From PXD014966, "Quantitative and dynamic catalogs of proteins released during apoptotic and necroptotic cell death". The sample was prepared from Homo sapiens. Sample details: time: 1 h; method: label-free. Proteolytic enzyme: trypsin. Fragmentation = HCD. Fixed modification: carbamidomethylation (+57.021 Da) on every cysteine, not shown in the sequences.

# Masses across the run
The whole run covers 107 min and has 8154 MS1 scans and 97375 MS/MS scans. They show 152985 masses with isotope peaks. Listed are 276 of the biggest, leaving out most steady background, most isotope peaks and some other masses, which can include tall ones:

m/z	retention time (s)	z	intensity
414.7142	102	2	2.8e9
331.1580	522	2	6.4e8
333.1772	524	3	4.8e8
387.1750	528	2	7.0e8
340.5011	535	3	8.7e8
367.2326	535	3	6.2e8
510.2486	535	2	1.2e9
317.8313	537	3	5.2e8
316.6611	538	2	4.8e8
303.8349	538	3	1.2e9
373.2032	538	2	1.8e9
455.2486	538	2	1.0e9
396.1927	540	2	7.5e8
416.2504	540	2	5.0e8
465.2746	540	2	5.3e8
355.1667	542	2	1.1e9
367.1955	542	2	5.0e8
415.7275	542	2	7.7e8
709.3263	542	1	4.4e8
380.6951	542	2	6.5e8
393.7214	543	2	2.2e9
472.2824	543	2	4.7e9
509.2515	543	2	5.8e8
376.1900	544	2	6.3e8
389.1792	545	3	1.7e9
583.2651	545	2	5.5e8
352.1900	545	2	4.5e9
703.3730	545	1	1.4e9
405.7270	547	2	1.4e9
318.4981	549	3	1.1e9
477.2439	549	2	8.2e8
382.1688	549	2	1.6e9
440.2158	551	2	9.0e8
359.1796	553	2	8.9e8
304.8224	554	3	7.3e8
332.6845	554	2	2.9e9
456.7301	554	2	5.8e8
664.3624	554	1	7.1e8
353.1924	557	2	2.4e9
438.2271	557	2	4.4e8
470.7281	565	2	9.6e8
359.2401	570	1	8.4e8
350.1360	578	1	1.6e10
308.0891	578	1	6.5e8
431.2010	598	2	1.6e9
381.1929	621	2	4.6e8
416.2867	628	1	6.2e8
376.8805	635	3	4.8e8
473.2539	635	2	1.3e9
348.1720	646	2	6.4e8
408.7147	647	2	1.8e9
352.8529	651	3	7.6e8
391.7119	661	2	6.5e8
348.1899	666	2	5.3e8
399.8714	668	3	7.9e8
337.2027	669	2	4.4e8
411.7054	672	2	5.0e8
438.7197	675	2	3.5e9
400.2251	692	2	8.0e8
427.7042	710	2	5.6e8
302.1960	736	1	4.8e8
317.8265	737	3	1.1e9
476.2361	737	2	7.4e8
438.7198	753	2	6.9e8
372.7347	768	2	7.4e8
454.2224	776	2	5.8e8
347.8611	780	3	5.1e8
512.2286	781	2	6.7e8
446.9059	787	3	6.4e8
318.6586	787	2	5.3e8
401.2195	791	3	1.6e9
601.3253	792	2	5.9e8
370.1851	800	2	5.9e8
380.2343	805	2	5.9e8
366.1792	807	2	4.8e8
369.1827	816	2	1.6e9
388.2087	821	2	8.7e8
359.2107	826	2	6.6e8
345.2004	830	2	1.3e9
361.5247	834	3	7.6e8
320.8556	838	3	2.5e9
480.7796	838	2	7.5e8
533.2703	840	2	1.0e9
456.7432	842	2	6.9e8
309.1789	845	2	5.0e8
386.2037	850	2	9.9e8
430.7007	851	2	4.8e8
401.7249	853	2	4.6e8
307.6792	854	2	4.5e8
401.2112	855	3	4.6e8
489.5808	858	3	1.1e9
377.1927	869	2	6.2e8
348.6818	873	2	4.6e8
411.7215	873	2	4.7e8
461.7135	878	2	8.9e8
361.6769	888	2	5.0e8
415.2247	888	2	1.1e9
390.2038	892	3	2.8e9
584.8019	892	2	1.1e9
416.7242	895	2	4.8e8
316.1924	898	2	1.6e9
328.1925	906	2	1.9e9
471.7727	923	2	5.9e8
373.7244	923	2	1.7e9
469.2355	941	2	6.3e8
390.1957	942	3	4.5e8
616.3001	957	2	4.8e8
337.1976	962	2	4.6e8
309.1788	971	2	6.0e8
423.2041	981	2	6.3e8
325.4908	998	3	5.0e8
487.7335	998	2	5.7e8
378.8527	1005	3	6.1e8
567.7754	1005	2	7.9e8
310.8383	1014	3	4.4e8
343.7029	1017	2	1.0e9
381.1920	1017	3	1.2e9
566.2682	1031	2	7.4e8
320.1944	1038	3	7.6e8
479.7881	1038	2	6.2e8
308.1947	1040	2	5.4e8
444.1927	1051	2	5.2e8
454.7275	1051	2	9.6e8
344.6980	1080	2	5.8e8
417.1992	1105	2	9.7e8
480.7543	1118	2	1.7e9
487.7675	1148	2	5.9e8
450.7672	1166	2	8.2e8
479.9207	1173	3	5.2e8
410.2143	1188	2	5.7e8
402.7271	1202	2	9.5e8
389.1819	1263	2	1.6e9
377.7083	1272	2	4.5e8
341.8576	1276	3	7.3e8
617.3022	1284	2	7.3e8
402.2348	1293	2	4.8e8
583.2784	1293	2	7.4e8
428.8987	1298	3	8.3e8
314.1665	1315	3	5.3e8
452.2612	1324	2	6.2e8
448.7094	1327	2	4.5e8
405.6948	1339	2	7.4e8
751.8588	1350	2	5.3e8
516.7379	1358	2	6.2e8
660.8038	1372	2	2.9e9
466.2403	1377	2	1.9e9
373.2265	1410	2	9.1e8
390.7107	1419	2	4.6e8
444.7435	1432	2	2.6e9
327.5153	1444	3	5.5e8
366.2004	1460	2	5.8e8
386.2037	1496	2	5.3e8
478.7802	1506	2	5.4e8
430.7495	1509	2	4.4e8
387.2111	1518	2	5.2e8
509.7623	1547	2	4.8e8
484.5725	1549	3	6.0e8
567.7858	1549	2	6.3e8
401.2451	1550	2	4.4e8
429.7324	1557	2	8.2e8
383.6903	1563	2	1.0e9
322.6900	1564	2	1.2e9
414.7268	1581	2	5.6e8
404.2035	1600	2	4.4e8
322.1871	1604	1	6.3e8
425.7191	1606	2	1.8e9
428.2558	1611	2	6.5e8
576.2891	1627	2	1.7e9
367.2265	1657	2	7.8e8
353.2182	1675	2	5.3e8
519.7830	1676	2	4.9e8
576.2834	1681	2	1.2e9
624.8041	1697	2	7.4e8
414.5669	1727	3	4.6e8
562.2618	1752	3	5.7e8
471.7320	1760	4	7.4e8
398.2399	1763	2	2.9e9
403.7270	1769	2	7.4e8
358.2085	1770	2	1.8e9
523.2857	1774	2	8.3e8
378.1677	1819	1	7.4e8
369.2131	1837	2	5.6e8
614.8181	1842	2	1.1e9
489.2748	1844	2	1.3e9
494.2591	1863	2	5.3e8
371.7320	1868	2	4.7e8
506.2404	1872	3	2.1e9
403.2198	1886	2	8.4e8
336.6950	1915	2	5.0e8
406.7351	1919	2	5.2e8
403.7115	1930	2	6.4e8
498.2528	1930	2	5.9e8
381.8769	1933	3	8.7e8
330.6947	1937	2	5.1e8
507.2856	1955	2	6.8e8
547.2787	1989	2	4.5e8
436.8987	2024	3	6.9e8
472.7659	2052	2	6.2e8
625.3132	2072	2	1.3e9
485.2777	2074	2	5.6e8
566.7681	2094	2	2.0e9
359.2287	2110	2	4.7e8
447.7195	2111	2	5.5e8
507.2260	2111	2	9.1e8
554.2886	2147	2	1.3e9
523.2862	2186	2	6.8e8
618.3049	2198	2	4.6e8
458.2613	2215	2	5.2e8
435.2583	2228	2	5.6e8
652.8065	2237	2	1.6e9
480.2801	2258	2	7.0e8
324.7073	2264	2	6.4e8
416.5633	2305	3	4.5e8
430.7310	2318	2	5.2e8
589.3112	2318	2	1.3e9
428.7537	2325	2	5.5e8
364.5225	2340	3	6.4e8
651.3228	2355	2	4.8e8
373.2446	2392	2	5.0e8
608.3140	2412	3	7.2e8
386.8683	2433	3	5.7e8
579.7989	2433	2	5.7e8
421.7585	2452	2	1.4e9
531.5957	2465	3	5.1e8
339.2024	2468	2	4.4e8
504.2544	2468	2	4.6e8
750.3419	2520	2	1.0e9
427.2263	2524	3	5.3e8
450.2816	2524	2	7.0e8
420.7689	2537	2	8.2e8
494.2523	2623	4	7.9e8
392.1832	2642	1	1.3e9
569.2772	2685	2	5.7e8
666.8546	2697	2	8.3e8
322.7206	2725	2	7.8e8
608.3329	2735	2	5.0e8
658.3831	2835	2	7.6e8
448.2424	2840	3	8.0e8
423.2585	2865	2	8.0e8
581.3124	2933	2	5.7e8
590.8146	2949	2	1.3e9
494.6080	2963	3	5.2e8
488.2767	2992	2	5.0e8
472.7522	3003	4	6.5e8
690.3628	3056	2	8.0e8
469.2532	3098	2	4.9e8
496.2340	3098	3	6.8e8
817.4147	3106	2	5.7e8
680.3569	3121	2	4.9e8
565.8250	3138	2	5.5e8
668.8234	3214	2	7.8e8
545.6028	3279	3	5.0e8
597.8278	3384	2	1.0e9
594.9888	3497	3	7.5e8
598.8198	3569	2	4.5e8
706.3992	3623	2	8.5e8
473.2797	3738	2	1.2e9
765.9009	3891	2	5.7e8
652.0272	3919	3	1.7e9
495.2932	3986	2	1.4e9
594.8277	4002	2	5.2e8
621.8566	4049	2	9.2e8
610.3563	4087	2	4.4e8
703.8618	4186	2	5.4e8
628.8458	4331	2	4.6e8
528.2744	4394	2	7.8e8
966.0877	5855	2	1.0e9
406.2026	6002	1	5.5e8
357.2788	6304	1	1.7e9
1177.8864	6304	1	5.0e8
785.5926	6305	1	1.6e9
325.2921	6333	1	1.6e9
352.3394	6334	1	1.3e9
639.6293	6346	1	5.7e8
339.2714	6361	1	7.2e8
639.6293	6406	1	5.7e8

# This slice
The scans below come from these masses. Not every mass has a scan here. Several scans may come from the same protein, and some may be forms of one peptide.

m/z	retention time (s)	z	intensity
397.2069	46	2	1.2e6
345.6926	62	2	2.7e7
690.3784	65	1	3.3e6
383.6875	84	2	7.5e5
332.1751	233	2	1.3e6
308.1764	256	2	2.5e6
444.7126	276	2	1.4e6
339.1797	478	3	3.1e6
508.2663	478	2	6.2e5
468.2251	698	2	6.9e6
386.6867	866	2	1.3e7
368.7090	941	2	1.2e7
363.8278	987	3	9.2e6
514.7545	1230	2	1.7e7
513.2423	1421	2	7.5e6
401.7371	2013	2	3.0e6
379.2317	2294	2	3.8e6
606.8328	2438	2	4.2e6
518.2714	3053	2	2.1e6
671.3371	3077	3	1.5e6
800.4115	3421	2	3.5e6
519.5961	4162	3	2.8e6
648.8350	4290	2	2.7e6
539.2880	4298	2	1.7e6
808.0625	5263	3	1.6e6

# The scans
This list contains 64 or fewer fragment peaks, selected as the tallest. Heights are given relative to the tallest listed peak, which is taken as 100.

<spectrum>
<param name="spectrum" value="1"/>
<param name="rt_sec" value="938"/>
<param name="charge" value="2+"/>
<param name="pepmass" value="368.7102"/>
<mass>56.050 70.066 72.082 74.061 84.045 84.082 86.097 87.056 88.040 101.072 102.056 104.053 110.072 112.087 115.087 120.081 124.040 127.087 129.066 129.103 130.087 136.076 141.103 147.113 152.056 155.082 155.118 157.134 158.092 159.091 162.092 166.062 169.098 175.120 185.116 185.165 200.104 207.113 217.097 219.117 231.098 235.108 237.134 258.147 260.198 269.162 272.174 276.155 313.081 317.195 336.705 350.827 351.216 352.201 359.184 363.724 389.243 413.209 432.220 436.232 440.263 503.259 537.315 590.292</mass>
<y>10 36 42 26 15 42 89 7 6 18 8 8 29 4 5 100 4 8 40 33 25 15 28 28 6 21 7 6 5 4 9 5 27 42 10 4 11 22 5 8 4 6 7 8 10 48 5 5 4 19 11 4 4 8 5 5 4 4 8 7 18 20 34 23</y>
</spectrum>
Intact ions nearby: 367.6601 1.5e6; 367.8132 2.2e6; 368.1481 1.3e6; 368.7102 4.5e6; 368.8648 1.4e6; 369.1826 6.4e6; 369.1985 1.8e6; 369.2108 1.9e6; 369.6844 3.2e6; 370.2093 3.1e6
Possible identities:
- GAAPAPPR, probability 65%
- anything else, probability 35%
Annotation: 70.066 is Imm-P, 101.072 is a2, 112.087 is Imm-R-NH3, 129.066 is b2, 158.092 is y1-NH3, 175.120 is y1, 200.104 is b3, 269.162 is y5++, 272.174 is y2, 351.216 is y3-H2O, 352.201 is y3-NH3, 440.263 is y4, 537.315 is y5

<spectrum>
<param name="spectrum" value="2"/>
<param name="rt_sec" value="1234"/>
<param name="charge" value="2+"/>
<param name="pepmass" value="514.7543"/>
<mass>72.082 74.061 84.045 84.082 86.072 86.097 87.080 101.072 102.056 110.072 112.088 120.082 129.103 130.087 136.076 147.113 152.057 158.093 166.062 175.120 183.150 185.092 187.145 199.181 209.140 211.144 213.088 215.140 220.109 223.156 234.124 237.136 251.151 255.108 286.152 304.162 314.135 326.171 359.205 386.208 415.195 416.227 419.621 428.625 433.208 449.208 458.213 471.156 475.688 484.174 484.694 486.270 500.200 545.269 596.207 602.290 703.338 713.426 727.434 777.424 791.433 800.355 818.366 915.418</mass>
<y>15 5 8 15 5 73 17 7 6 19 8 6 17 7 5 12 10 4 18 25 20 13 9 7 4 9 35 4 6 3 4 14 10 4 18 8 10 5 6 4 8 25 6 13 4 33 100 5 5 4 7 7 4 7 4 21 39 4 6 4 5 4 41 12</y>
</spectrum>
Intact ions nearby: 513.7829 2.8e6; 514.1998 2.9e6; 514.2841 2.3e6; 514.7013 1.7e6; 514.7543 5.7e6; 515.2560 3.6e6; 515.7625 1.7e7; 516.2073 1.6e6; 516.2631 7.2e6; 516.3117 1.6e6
Possible identities:
- LPDTGEGPSR, probability 99%
Annotation: 74.061 is Imm-T, 84.045 is Imm-E-H2O, 86.097 is Imm-L/I, 102.056 is Imm-E, 112.088 is Imm-R-NH3, 158.093 is y1-NH3, 175.120 is y1, 183.150 is a2, 185.092 is internal-PS, 211.144 is b2, 213.088 is internal-PD, 314.135 is internal-PDT, 326.171 is b3, 359.205 is y3, 416.227 is y4, 449.208 is y9-H2O++, 458.213 is y9++, 500.200 is internal-PDTGE, 545.269 is y5, 602.290 is y6, 703.338 is y7, 800.355 is y8-H2O, 818.366 is y8, 915.418 is y9

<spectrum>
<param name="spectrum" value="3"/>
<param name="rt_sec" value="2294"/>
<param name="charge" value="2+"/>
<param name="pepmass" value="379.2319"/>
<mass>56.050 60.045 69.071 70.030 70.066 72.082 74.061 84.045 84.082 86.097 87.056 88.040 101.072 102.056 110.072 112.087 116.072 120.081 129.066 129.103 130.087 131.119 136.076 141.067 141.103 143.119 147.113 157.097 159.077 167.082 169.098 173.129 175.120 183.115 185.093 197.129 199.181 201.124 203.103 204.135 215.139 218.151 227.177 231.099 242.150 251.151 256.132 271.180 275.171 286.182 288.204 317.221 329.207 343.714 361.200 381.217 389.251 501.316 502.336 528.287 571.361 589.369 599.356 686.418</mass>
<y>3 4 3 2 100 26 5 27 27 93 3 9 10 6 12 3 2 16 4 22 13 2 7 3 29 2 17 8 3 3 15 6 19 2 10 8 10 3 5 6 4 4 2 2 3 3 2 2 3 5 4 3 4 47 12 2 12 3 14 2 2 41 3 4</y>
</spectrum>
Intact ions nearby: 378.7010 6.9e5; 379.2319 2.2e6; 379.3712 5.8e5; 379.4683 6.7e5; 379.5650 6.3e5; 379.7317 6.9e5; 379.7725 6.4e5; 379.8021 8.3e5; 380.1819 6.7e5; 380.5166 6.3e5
Possible identities:
- APSLTLR, probability 90%
Annotation: 60.045 is Imm-S, 70.066 is Imm-P, 74.061 is Imm-T, 86.097 is Imm-L/I, 112.087 is Imm-R-NH3, 141.103 is a2, 157.097 is internal-PS-CO, 167.082 is internal-PS-H2O, 169.098 is b2, 173.129 is internal-SL-CO, 175.120 is y1, 183.115 is internal-SL-H2O, 185.093 is internal-PS, 197.129 is internal-LT-H2O, 201.124 is internal-SL, 215.139 is internal-LT, 256.132 is b3, 271.180 is y2-NH3, 286.182 is y5-H2O++, 288.204 is y2, 343.714 is y6++, 389.251 is y3, 502.336 is y4, 571.361 is y5-H2O, 589.369 is y5, 686.418 is y6

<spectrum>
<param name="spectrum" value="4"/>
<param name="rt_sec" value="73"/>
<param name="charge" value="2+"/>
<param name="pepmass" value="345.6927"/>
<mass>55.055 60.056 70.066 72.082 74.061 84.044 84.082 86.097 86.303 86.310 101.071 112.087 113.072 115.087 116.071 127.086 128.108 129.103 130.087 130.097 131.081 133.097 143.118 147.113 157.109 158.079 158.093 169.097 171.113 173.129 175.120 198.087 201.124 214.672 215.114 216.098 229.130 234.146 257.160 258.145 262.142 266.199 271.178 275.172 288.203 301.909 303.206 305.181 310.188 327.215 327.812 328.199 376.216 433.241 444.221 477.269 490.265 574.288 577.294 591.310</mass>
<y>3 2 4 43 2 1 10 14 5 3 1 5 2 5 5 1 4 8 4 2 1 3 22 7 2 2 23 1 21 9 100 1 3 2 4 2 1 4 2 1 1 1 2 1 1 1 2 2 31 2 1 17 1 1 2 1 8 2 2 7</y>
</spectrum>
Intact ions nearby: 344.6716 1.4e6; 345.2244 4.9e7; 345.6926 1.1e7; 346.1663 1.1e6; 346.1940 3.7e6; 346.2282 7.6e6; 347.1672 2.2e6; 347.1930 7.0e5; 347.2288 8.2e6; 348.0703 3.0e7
Possible identities:
- VTGGAASK, probability 99%
Annotation: 72.082 is Imm-V, 74.061 is Imm-T, 84.082 is Imm-K-NH3, 129.103 is y1-H2O, 130.087 is y1-NH3, 147.113 is y1, 173.129 is a2, 198.087 is internal-TGG-H2O, 201.124 is b2, 216.098 is internal-TGG, 234.146 is y2, 258.145 is b3, 305.181 is y3, 376.216 is y4, 433.241 is y5, 490.265 is y6, 574.288 is y7-NH3, 591.310 is y7

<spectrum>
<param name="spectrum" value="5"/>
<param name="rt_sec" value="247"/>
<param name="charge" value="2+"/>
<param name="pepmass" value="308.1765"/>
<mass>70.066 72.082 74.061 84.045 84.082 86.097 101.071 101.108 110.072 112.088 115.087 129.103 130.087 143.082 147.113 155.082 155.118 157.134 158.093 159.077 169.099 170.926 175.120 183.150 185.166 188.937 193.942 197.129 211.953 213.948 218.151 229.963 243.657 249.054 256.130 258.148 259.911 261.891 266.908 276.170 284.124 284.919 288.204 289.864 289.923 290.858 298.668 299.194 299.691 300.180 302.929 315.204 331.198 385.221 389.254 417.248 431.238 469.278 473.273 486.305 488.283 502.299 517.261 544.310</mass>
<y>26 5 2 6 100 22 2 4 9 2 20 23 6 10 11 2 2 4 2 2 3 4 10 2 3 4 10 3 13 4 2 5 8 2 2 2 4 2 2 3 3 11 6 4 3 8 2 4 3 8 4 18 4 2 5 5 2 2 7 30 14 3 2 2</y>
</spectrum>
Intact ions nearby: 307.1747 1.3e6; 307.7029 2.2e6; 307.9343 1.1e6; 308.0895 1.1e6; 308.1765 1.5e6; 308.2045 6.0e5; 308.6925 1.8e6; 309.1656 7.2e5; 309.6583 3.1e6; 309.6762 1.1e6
Possible identities:
- AASAPAK, probability 95%
Annotation: 70.066 is Imm-P, 84.082 is Imm-K-NH3, 101.108 is Imm-K, 115.087 is a2, 129.103 is y1-H2O, 130.087 is y1-NH3, 143.082 is b2, 147.113 is y1, 218.151 is y2, 256.130 is internal-SAP, 315.204 is y3, 473.273 is y5, 544.310 is y6

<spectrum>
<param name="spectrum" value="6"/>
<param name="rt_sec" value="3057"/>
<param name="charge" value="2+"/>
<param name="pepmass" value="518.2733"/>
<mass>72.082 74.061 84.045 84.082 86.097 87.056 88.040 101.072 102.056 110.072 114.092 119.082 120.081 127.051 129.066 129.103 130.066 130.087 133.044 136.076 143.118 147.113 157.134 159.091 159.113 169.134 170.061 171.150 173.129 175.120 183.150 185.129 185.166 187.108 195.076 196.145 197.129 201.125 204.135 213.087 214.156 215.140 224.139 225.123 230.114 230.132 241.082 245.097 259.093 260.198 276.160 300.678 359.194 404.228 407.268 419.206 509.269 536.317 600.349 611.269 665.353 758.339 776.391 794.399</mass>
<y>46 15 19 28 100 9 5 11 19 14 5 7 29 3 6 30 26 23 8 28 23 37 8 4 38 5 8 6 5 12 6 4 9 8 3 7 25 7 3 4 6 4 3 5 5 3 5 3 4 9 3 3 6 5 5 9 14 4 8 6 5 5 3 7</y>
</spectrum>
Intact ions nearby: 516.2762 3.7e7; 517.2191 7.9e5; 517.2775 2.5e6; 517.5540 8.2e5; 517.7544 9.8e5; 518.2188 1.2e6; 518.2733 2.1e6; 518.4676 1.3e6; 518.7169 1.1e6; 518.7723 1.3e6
Possible identities:
- QLEEEFLK, probability 99%
Annotation: 84.045 is Imm-E-H2O, 84.082 is Imm-K-NH3, 86.097 is Imm-L/I, 101.072 is a1, 102.056 is Imm-E, 120.081 is Imm-F, 129.103 is y1-H2O, 130.087 is y1-NH3, 147.113 is y1, 214.156 is a2, 224.139 is b2-H2O, 225.123 is b2-NH3, 260.198 is y2, 407.268 is y3, 509.269 is prec-H2O++, 536.317 is y4, 611.269 is b5-H2O, 665.353 is y5, 758.339 is b6-H2O, 776.391 is y6-H2O, 794.399 is y6

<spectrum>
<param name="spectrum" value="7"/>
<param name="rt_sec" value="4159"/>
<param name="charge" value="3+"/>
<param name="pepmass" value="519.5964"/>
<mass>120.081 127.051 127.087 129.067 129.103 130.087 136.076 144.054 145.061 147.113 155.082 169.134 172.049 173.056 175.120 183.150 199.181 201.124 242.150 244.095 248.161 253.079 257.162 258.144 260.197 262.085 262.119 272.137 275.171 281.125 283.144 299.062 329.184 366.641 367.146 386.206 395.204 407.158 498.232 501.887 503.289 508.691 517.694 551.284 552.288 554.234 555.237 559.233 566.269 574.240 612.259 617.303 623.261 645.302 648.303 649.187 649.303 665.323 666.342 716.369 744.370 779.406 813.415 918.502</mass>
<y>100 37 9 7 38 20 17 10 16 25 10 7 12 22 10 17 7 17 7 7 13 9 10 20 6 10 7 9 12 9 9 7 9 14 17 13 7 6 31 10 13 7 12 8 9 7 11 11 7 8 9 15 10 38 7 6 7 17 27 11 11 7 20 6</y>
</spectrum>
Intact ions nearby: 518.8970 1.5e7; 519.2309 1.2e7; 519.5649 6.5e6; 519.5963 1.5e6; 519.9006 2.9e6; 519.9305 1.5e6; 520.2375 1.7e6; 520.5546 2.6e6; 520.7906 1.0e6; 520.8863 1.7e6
Possible identities:
- RDPEFVFYDQLK, probability 99%
Annotation: 120.081 is Imm-F, 129.103 is y1-H2O, 130.087 is y1-NH3, 136.076 is Imm-Y, 147.113 is y1, 260.197 is y2, 272.137 is b2, 407.158 is internal-YDQ, 498.232 is b4, 503.289 is y4, 617.303 is a5, 645.302 is b5, 649.303 is b10++, 666.342 is y5, 744.370 is b6, 813.415 is y6

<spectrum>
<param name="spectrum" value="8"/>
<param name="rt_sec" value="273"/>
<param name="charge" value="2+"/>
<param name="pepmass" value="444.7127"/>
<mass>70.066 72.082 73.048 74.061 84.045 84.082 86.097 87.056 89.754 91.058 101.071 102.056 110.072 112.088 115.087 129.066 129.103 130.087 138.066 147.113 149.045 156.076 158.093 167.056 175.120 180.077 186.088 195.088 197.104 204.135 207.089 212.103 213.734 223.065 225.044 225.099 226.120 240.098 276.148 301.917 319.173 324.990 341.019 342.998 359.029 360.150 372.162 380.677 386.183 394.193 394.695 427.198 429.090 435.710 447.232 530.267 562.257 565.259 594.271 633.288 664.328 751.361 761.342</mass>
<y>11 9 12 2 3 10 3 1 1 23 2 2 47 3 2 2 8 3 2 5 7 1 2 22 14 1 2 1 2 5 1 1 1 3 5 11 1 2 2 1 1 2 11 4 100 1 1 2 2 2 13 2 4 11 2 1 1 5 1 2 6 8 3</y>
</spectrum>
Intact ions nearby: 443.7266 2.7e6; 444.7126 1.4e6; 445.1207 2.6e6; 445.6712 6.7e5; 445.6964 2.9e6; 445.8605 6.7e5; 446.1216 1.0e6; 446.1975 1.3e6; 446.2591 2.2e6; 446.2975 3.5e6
Possible identities:
- HSVSTSDR, probability 95%
Annotation: 72.082 is Imm-V, 74.061 is Imm-T, 110.072 is Imm-H, 112.088 is Imm-R-NH3, 158.093 is y1-NH3, 175.120 is y1, 197.104 is a2, 207.089 is b2-H2O, 225.099 is b2, 360.150 is y3-NH3, 435.710 is prec-H2O++, 565.259 is y5, 664.328 is y6, 751.361 is y7

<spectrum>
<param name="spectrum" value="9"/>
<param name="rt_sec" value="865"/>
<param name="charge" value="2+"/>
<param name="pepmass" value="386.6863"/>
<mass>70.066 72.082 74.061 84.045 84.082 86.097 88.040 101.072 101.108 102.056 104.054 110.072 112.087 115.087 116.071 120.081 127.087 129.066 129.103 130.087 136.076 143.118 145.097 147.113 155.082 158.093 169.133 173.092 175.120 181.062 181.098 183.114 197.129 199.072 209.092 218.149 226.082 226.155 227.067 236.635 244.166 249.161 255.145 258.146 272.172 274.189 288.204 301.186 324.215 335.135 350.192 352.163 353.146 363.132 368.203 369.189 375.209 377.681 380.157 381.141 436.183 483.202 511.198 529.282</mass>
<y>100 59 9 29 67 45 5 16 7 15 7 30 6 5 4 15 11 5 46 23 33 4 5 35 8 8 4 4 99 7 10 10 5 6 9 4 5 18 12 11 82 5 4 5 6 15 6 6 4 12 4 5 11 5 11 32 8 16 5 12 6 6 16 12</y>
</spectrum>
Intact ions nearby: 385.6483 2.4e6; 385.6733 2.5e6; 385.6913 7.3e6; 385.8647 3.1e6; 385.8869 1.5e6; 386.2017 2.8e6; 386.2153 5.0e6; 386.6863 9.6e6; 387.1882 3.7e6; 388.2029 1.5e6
Possible identities:
- QDGPMPK, probability 99%
Annotation: 70.066 is Imm-P, 84.045 is Imm-Q-NH3, 84.082 is Imm-K-NH3, 88.040 is Imm-D, 101.072 is a1, 101.108 is Imm-K, 104.054 is Imm-M, 129.103 is y1-H2O, 130.087 is y1-NH3, 147.113 is y1, 226.082 is b2-H2O, 226.155 is y2-H2O, 227.067 is b2-NH3, 236.635 is y4++, 244.166 is y2, 375.209 is y3, 377.681 is prec-H2O++, 380.157 is b4-H2O, 381.141 is b4-NH3, 511.198 is b5-H2O, 529.282 is y5

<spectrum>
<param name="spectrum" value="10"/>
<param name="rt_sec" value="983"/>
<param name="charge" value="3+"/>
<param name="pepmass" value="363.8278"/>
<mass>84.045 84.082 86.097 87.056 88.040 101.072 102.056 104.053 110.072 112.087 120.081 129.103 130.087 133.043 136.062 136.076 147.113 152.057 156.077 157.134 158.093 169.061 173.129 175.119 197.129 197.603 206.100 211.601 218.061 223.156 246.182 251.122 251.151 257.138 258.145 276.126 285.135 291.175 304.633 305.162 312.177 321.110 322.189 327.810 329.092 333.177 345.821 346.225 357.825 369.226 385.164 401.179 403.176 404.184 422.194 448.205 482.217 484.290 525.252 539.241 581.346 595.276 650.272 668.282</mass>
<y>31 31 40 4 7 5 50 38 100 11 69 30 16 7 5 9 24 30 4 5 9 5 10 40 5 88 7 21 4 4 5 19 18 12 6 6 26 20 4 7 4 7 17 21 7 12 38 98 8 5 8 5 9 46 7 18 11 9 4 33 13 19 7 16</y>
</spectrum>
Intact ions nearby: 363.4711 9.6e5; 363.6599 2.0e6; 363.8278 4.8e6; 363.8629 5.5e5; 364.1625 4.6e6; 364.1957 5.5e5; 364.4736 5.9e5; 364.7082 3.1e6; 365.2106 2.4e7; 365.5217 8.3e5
Possible identities:
- HFHEGCFR, probability 99%
Annotation: 84.045 is Imm-E-H2O, 102.056 is Imm-E, 110.072 is Imm-H, 112.087 is Imm-R-NH3, 120.081 is Imm-F, 133.043 is Imm-C(cam), 158.093 is y1-NH3, 175.119 is y1, 211.601 is b3++, 257.138 is a2, 276.126 is b4++, 285.135 is b2, 304.633 is b5++, 305.162 is y2-NH3, 322.189 is y2, 357.825 is prec-H2O+++, 403.176 is y6++, 404.184 is b3-H2O, 422.194 is b3, 482.217 is y3, 539.241 is y4, 650.272 is y5-H2O, 668.282 is y5

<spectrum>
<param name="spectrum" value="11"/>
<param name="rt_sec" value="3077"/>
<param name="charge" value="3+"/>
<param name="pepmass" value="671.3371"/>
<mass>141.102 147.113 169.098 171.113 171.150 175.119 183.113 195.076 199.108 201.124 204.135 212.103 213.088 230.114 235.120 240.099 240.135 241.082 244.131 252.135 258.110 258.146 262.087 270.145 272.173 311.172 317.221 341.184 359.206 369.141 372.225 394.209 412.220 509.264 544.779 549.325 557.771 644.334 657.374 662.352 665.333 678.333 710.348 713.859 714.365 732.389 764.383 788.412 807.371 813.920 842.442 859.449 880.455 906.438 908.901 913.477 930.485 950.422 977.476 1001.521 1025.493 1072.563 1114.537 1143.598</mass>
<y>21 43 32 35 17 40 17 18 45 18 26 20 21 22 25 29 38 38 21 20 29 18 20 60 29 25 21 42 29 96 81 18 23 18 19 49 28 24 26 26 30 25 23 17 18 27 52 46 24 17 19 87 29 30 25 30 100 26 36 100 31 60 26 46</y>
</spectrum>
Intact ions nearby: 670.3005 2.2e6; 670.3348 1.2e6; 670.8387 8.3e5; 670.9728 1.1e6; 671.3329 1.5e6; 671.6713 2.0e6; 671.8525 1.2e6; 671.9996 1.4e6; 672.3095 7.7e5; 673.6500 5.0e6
Possible identities:
- QEQVTAAVAHAVEQQM[Oxidation]QK, probability 99%
Annotation: 147.113 is y1, 230.114 is a2, 240.099 is b2-H2O, 241.082 is b2-NH3, 244.131 is internal-TAA, 258.110 is b2, 258.146 is y2-NH3, 369.141 is b3-NH3, 509.264 is b10-H2O++, 544.779 is b11-H2O++, 557.771 is y9++, 665.333 is prec-H2O+++, 678.333 is y5, 710.348 is b7-H2O, 713.859 is y13++, 714.365 is y13++ isotope, 732.389 is y14-CH4SO++, 764.383 is y14++, 807.371 is y6, 813.920 is y15++, 842.442 is y7-CH4SO, 880.455 is b9-H2O, 906.438 is y7, 913.477 is y8-CH4SO, 977.476 is y8, 1114.537 is y9
Further peaks fit a co-eluting peptide: TPAAAAAMNLASPR, charge 2, m/z 671.35; its peaks: 175.119 is y1, 199.108 is b2, 270.145 is b3, 272.173 is y2, 341.184 is b4, 359.206 is y3, 412.220 is b5, 657.374 is y6, 788.412 is y7, 859.449 is y8, 930.485 is y9, 1001.521 is y10, 1072.563 is y11, 1143.598 is y12

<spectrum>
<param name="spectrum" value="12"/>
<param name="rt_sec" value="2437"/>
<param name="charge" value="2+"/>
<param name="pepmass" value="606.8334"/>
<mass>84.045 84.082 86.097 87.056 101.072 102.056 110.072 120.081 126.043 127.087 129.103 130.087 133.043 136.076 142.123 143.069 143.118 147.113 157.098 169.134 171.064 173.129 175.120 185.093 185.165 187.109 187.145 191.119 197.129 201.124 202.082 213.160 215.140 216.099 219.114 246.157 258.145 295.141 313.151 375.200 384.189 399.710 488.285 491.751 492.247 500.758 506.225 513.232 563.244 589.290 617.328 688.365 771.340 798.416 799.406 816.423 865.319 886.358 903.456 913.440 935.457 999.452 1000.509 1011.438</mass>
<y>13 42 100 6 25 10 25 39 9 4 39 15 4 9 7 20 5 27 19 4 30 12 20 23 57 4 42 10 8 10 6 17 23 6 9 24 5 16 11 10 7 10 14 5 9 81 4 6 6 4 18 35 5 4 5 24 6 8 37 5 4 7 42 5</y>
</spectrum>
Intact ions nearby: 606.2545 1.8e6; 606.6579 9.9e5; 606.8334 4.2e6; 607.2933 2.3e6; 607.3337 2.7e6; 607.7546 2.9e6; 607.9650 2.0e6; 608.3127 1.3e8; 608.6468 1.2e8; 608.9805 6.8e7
Possible identities:
- LVPSQAEIEAR, probability 99%
Annotation: 84.045 is Imm-E-H2O, 86.097 is Imm-L/I, 101.072 is Imm-Q, 102.056 is Imm-E, 157.098 is internal-PS-CO, 169.134 is internal-VP-CO, 175.120 is y1, 185.093 is internal-PS, 185.165 is a2, 197.129 is internal-VP, 213.160 is b2, 216.099 is internal-SQ, 246.157 is y2, 295.141 is internal-PSQ-H2O, 313.151 is internal-PSQ, 375.200 is y3, 384.189 is internal-PSQA, 399.710 is y7-H2O++, 488.285 is y4, 491.751 is y9-H2O++, 492.247 is y9-NH3++, 500.758 is y9++, 513.232 is internal-PSQAE, 617.328 is y5, 688.365 is y6, 798.416 is y7-H2O, 816.423 is y7, 903.456 is y8, 1000.509 is y9

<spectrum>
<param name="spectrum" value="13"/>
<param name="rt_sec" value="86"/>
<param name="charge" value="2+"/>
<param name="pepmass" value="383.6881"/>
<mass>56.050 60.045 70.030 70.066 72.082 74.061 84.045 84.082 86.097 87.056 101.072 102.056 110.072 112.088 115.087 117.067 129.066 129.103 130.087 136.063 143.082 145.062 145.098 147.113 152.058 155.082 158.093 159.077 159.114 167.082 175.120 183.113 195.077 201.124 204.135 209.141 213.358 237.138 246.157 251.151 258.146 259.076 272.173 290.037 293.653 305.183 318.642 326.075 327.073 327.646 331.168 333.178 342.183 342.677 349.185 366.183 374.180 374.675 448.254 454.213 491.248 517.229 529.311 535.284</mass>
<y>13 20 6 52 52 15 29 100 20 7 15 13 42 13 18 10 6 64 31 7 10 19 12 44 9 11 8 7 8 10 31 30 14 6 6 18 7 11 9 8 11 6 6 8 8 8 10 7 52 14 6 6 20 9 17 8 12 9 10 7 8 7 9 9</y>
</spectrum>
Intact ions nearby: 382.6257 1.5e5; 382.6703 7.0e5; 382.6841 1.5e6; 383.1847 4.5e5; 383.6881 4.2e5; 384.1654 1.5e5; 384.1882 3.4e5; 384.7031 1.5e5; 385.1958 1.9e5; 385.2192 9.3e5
Possible identities:
- SGSSVSSR, probability 99%
Annotation: 60.045 is a1, 72.082 is Imm-V, 112.088 is Imm-R-NH3, 117.067 is a2, 145.062 is b2, 158.093 is y1-NH3, 175.120 is y1, 349.185 is y3, 448.254 is y4, 535.284 is y5

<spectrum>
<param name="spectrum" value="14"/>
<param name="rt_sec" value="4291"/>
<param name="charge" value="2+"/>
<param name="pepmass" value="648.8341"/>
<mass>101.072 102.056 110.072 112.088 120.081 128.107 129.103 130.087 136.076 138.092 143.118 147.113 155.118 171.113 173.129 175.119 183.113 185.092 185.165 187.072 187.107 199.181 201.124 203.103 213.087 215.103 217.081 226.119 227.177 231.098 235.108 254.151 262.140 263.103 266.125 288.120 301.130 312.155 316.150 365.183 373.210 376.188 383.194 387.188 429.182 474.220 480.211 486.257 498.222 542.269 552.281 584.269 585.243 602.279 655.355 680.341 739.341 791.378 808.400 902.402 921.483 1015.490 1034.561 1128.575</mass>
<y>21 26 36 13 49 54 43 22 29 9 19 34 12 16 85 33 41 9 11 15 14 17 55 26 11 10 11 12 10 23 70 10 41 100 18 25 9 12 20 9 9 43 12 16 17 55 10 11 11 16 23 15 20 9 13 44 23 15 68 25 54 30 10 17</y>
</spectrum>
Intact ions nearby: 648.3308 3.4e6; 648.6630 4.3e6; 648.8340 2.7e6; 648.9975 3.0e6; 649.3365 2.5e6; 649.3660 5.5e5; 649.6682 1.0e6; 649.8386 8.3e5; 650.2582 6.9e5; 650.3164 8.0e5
Possible identities:
- DFLLQQTM[Dioxidation]LR, probability 85%
- anything else, probability 15%
Annotation: 101.072 is Imm-Q, 112.088 is Imm-R-NH3, 120.081 is Imm-F, 175.119 is y1, 235.108 is a2, 263.103 is b2, 376.188 is b3, 552.281 is y4, 680.341 is y5, 791.378 is y6-NH3, 808.400 is y6, 921.483 is y7, 1034.561 is y8

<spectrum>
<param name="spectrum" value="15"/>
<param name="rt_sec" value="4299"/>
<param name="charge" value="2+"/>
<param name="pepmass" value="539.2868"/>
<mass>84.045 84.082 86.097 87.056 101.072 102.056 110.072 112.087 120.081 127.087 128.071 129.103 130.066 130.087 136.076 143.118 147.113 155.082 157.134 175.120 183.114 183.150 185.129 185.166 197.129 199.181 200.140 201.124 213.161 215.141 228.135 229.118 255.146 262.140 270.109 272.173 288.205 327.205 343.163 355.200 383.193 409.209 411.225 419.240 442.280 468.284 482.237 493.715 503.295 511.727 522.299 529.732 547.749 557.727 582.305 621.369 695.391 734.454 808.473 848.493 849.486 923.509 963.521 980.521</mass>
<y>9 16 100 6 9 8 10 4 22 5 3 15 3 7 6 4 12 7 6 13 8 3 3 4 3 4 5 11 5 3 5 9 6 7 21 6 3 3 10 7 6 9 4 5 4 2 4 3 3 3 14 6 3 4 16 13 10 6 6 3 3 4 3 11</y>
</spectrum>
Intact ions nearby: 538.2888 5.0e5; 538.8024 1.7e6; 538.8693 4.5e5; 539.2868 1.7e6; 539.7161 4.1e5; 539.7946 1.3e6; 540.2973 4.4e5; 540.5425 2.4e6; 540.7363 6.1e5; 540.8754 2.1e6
Possible identities:
- PGDLLYFPR, probability 90%
Annotation: 86.097 is Imm-L/I, 112.087 is Imm-R-NH3, 120.081 is Imm-F, 127.087 is a2, 136.076 is Imm-Y, 155.082 is b2, 175.120 is y1, 201.124 is internal-DL-CO, 229.118 is internal-DL, 255.146 is y2-NH3, 270.109 is b3, 272.173 is y2, 355.200 is a4, 383.193 is b4, 419.240 is y3, 582.305 is y4, 695.391 is y5, 808.473 is y6, 923.509 is y7, 980.521 is y8

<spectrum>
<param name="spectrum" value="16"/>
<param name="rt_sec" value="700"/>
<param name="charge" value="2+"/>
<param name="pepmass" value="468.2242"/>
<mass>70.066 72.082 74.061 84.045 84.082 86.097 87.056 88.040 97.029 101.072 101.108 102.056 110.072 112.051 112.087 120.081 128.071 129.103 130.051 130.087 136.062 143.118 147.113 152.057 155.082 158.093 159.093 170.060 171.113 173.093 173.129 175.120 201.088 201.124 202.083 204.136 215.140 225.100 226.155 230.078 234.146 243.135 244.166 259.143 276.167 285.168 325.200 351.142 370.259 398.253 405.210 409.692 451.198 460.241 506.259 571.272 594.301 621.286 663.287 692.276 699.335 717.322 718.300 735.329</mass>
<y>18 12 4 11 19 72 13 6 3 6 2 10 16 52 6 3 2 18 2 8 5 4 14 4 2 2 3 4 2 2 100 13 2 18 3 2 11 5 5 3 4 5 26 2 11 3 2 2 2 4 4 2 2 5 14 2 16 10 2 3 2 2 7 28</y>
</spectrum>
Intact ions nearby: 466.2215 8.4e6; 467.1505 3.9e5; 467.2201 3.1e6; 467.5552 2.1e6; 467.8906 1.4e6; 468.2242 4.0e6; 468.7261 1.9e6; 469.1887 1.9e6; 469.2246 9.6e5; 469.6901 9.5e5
Possible identities:
- SLNDTETR, probability 99%
Annotation: 74.061 is Imm-T, 84.045 is Imm-E-H2O, 86.097 is Imm-L/I, 87.056 is Imm-N, 88.040 is Imm-D, 102.056 is Imm-E, 112.087 is Imm-R-NH3, 158.093 is y1-NH3, 173.129 is a2, 175.120 is y1, 201.124 is b2, 202.083 is internal-ND-CO, 230.078 is internal-ND, 259.143 is y2-NH3, 276.167 is y2, 405.210 is y3, 506.259 is y4, 621.286 is y5, 717.322 is y6-H2O, 718.300 is y6-NH3, 735.329 is y6

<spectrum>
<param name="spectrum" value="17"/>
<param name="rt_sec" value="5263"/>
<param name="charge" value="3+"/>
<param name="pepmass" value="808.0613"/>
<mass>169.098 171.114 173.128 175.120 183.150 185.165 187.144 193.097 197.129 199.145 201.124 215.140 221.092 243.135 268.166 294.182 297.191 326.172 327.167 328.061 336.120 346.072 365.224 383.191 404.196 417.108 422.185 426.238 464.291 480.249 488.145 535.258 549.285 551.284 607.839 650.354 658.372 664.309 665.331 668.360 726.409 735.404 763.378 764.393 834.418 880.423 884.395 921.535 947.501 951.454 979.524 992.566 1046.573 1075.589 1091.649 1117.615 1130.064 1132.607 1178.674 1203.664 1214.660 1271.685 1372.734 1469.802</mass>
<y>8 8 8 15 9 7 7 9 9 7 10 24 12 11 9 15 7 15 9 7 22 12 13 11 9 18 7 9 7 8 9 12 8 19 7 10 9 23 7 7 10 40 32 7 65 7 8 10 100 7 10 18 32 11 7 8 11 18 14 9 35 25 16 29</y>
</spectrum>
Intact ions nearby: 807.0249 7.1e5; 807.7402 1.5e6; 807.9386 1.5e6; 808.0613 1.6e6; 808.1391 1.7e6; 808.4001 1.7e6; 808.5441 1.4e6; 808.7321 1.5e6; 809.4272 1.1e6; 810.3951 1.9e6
Possible identities:
- YGDESSNSLPGHSVALCLAVAFK, probability 99%
Annotation: 193.097 is a2, 221.092 is b2, 268.166 is y5++, 294.182 is y2, 336.120 is b3, 365.224 is y3, 464.291 is y4, 549.285 is internal-PGHSVA, 658.372 is y12++, 726.409 is y14-H2O++, 735.404 is y14++, 921.535 is y8, 979.524 is y19++, 992.566 is y9, 1091.649 is y10, 1130.064 is y22++, 1178.674 is y11, 1372.734 is y13, 1469.802 is y14

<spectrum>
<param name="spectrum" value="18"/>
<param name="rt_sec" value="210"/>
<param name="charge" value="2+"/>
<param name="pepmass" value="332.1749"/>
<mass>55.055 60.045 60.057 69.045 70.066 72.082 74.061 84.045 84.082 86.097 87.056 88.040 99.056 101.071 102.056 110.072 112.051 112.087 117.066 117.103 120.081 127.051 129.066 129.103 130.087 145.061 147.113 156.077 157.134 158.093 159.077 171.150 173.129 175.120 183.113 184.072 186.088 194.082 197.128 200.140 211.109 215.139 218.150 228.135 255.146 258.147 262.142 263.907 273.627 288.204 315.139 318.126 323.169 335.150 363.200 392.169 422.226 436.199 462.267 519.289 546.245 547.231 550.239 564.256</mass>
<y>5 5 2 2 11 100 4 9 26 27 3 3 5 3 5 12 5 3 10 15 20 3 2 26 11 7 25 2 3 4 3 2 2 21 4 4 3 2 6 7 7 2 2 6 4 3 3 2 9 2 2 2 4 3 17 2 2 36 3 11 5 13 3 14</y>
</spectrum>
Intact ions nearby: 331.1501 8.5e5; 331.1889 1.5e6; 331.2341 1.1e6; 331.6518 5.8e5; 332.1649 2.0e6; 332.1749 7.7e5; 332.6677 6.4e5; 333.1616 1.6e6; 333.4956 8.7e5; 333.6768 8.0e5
Possible identities: no reliable match

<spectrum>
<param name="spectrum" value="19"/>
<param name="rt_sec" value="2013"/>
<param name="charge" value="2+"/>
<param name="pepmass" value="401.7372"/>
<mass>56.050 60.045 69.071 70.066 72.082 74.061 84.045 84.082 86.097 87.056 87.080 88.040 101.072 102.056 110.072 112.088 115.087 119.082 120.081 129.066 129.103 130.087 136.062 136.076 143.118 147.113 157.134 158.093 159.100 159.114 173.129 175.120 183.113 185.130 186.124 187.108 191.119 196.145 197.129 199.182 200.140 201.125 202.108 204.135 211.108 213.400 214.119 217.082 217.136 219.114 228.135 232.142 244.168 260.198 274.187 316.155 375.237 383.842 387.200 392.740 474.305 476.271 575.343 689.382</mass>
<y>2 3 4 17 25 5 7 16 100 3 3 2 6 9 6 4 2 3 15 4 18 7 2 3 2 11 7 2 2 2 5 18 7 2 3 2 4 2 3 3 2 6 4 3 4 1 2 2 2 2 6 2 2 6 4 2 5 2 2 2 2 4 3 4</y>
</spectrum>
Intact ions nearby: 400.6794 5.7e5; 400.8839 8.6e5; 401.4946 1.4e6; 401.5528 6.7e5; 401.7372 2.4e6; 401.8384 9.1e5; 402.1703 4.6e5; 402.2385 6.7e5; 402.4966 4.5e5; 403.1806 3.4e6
Possible identities:
- INVSEIK, probability 85%
- NLVTDLK, probability 10%
Another sequence also explains some of the peaks.
Annotation for the leading candidate: 60.045 is Imm-S, 72.082 is Imm-V, 84.045 is Imm-E-H2O, 84.082 is Imm-K-NH3, 86.097 is Imm-L/I, 87.056 is Imm-N, 102.056 is Imm-E, 129.103 is y1-H2O, 130.087 is y1-NH3, 147.113 is y1, 159.114 is internal-VS-CO, 186.124 is internal-NV-CO, 187.108 is internal-VS, 200.140 is a2, 211.108 is b2-NH3, 214.119 is internal-NV, 217.082 is internal-SE, 228.135 is b2, 260.198 is y2, 476.271 is y4, 575.343 is y5, 689.382 is y6

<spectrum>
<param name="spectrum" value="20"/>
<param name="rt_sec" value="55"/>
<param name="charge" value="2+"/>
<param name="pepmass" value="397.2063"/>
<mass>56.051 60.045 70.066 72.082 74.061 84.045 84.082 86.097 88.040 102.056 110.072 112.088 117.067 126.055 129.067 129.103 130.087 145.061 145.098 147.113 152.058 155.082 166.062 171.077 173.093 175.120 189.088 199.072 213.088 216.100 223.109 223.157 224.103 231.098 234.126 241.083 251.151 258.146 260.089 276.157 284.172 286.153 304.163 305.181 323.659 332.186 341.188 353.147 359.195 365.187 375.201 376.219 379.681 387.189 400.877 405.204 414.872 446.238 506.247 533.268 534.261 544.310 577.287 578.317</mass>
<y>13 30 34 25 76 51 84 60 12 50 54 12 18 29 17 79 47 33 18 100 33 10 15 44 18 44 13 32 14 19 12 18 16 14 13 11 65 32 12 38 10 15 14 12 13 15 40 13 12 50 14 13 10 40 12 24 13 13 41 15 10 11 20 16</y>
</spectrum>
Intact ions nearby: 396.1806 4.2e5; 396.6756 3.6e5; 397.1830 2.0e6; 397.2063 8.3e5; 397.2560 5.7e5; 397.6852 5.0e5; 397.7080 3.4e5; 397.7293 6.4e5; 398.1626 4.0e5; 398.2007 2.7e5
Possible identities:
- TNTTASAK, probability 95%
Annotation: 60.045 is Imm-S, 74.061 is a1, 84.082 is Imm-K-NH3, 129.103 is y1-H2O, 130.087 is y1-NH3, 147.113 is y1, 199.072 is b2-NH3, 216.100 is b2, 305.181 is y3, 359.195 is y4-NH3, 376.219 is y4, 578.317 is y6

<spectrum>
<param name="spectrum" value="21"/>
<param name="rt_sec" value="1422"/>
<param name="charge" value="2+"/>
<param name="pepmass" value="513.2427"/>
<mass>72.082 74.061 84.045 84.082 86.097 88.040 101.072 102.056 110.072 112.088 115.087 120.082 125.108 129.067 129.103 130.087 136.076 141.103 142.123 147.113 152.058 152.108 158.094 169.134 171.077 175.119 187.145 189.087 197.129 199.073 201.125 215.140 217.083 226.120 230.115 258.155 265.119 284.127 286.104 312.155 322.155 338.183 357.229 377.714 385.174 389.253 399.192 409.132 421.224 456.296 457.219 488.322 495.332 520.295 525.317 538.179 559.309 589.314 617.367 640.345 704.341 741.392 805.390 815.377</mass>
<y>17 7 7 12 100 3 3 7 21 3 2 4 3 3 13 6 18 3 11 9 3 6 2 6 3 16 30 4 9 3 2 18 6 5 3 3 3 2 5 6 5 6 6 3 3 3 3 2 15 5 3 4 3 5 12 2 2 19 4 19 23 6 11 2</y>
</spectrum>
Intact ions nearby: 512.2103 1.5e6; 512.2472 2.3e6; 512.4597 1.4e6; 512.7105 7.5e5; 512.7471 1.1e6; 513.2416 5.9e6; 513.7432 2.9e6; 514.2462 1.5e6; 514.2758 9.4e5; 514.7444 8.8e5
Possible identities:
- [Gln->pyro-Glu]-QCHEVLTR, probability 90%
Annotation: 72.082 is Imm-V, 74.061 is Imm-T, 84.045 is a1, 86.097 is Imm-L/I, 101.072 is Imm-Q, 102.056 is Imm-E, 110.072 is Imm-H, 112.088 is Imm-R-NH3, 158.094 is y1-NH3, 175.119 is y1, 258.155 is y2-H2O, 377.714 is y6++, 389.253 is y3, 409.132 is b3, 488.322 is y4, 538.179 is b4, 617.367 is y5

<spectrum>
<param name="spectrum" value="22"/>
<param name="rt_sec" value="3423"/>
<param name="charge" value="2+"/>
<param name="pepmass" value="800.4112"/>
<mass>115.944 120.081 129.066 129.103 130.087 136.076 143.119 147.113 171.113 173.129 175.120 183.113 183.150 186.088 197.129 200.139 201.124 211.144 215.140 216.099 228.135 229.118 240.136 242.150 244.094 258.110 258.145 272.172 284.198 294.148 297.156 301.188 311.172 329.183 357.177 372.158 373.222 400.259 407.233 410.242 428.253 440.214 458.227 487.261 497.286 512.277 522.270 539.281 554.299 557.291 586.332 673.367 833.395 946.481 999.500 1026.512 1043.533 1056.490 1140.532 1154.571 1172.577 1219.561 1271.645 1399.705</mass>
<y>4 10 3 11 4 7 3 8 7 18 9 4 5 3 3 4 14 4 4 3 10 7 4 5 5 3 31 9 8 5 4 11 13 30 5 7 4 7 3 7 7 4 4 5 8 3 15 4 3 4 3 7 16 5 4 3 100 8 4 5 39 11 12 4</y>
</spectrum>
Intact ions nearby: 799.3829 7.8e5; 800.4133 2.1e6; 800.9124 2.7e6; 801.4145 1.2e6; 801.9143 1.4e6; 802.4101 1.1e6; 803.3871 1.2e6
Possible identities:
- SLGAVEPICSVNTPR, probability 99%
Annotation: 129.066 is internal-GA, 173.129 is a2, 175.120 is y1, 183.113 is b2-H2O, 183.150 is internal-PI-CO, 201.124 is b2, 211.144 is internal-PI, 216.099 is internal-NT, 228.135 is internal-GAV, 229.118 is internal-VE, 240.136 is b3-H2O, 242.150 is internal-LGA, 258.145 is b3, 272.172 is y2, 301.188 is a4, 311.172 is b4-H2O, 329.183 is b4, 357.177 is internal-GAVE, 373.222 is y3, 400.259 is a5, 410.242 is b5-H2O, 428.253 is b5, 487.261 is y4, 522.270 is y9++, 539.281 is b6-H2O, 557.291 is b6, 586.332 is y5, 673.367 is y6, 833.395 is y7, 946.481 is y8, 1026.512 is y9-NH3, 1043.533 is y9, 1154.571 is y10-H2O, 1172.577 is y10, 1271.645 is y11, 1399.705 is y13
Further peaks fit a co-eluting peptide: VALVYGQMNEPPGAR, charge 2, m/z 801.41; its peaks: 171.113 is b2, 284.198 is b3, 497.286 is y5, 1056.490 is y10, 1219.561 is y11

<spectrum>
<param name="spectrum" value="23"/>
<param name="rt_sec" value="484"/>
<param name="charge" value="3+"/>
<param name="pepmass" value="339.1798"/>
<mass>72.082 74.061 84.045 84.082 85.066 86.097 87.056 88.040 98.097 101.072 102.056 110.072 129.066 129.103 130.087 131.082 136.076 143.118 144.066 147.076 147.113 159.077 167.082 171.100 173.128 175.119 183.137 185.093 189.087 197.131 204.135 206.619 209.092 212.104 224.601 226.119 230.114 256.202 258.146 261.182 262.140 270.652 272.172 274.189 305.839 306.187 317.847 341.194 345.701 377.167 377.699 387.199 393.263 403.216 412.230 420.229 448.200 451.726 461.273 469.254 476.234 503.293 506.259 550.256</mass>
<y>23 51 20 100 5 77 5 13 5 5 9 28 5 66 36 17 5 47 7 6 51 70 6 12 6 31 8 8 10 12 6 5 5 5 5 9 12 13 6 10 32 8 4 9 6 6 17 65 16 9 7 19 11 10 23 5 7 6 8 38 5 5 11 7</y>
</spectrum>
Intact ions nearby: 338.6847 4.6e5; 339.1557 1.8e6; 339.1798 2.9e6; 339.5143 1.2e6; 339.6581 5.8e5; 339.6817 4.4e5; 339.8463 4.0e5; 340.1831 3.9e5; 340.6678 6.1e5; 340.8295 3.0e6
Possible identities:
- LK[Methyl]HM[Oxidation]VDDK, probability 90%
Annotation: 72.082 is Imm-V, 74.061 is y1++, 84.082 is Imm-K-NH3, 86.097 is Imm-L/I, 88.040 is Imm-D, 110.072 is Imm-H, 129.103 is y1-H2O, 130.087 is y1-NH3, 147.113 is y1, 189.087 is y3++, 197.131 is b3++, 256.202 is b2, 262.140 is y2, 270.652 is b4++, 317.847 is prec-CH4SO+++, 377.167 is y3, 377.699 is b6++, 393.263 is b3, 451.726 is y7++, 476.234 is y4

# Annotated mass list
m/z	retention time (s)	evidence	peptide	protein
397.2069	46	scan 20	TNTTASAK	TCOF1
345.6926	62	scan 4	VTGGAASK	RPL35
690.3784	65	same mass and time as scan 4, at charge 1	VTGGAASK	RPL35
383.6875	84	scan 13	SGSSVSSR	PPHLN1 (or a close relative)
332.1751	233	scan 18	not assigned	-
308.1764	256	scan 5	AASAPAK	TCOF1
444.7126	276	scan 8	HSVSTSDR	DDX31
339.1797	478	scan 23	LK[Methyl]HM[Oxidation]VDDK	POLR2B
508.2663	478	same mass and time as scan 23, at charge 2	LK[Methyl]HM[Oxidation]VDDK	POLR2B
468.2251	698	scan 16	SLNDTETR	VAPA
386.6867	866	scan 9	QDGPMPK	VAPA
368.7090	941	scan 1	GAAPAPPR (uncertain)	TCOF1, if the peptide is right
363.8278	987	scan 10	HFHEGCFR	FHL3
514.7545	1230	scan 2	LPDTGEGPSR	TNS3
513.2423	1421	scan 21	[Gln->pyro-Glu]-QCHEVLTR	ZFYVE19
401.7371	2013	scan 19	INVSEIK	DDX31
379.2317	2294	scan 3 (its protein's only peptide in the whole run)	APSLTLR	TLCD3A (rests on one peptide)
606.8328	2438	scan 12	LVPSQAEIEAR	ZFYVE19
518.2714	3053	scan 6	QLEEEFLK	PTPN7
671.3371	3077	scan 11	QEQVTAAVAHAVEQQM[Oxidation]QK	CHERP
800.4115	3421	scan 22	SLGAVEPICSVNTPR	PTPN7
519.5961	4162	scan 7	RDPEFVFYDQLK	NCLN
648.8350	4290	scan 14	DFLLQQTM[Dioxidation]LR	GLO1
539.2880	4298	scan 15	PGDLLYFPR	RIOX2 (or a close relative)
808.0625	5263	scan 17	YGDESSNSLPGHSVALCLAVAFK	NCBP1

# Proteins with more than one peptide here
- Scans 5 and 20: 2 peptides of Treacle protein (TCOF1, Q13428). These scans cover residues 302-308 and 648-655 of its 1488 residues. Scan 1 may belong here too.
- Scans 6 and 22: 2 peptides of Tyrosine-protein phosphatase non-receptor type 7 (PTPN7, P35236). These scans cover residues 54-68 and 96-103 of its 360 residues.
- Scans 8 and 19: 2 peptides of ATP-dependent DNA helicase DDX31 (DDX31, Q9H8H2). These scans cover residues 184-191 and 648-654 of its 851 residues.
- Scans 9 and 16: 2 peptides of Vesicle-associated membrane protein-associated protein A (VAPA, Q9P0L0). These scans cover residues 155-161 and 166-173 of its 249 residues.
- Scans 12 and 21: 2 peptides of Abscission/NoCut checkpoint regulator (ZFYVE19, Q96K21). These scans cover residues 127-134 and 192-202 of its 471 residues.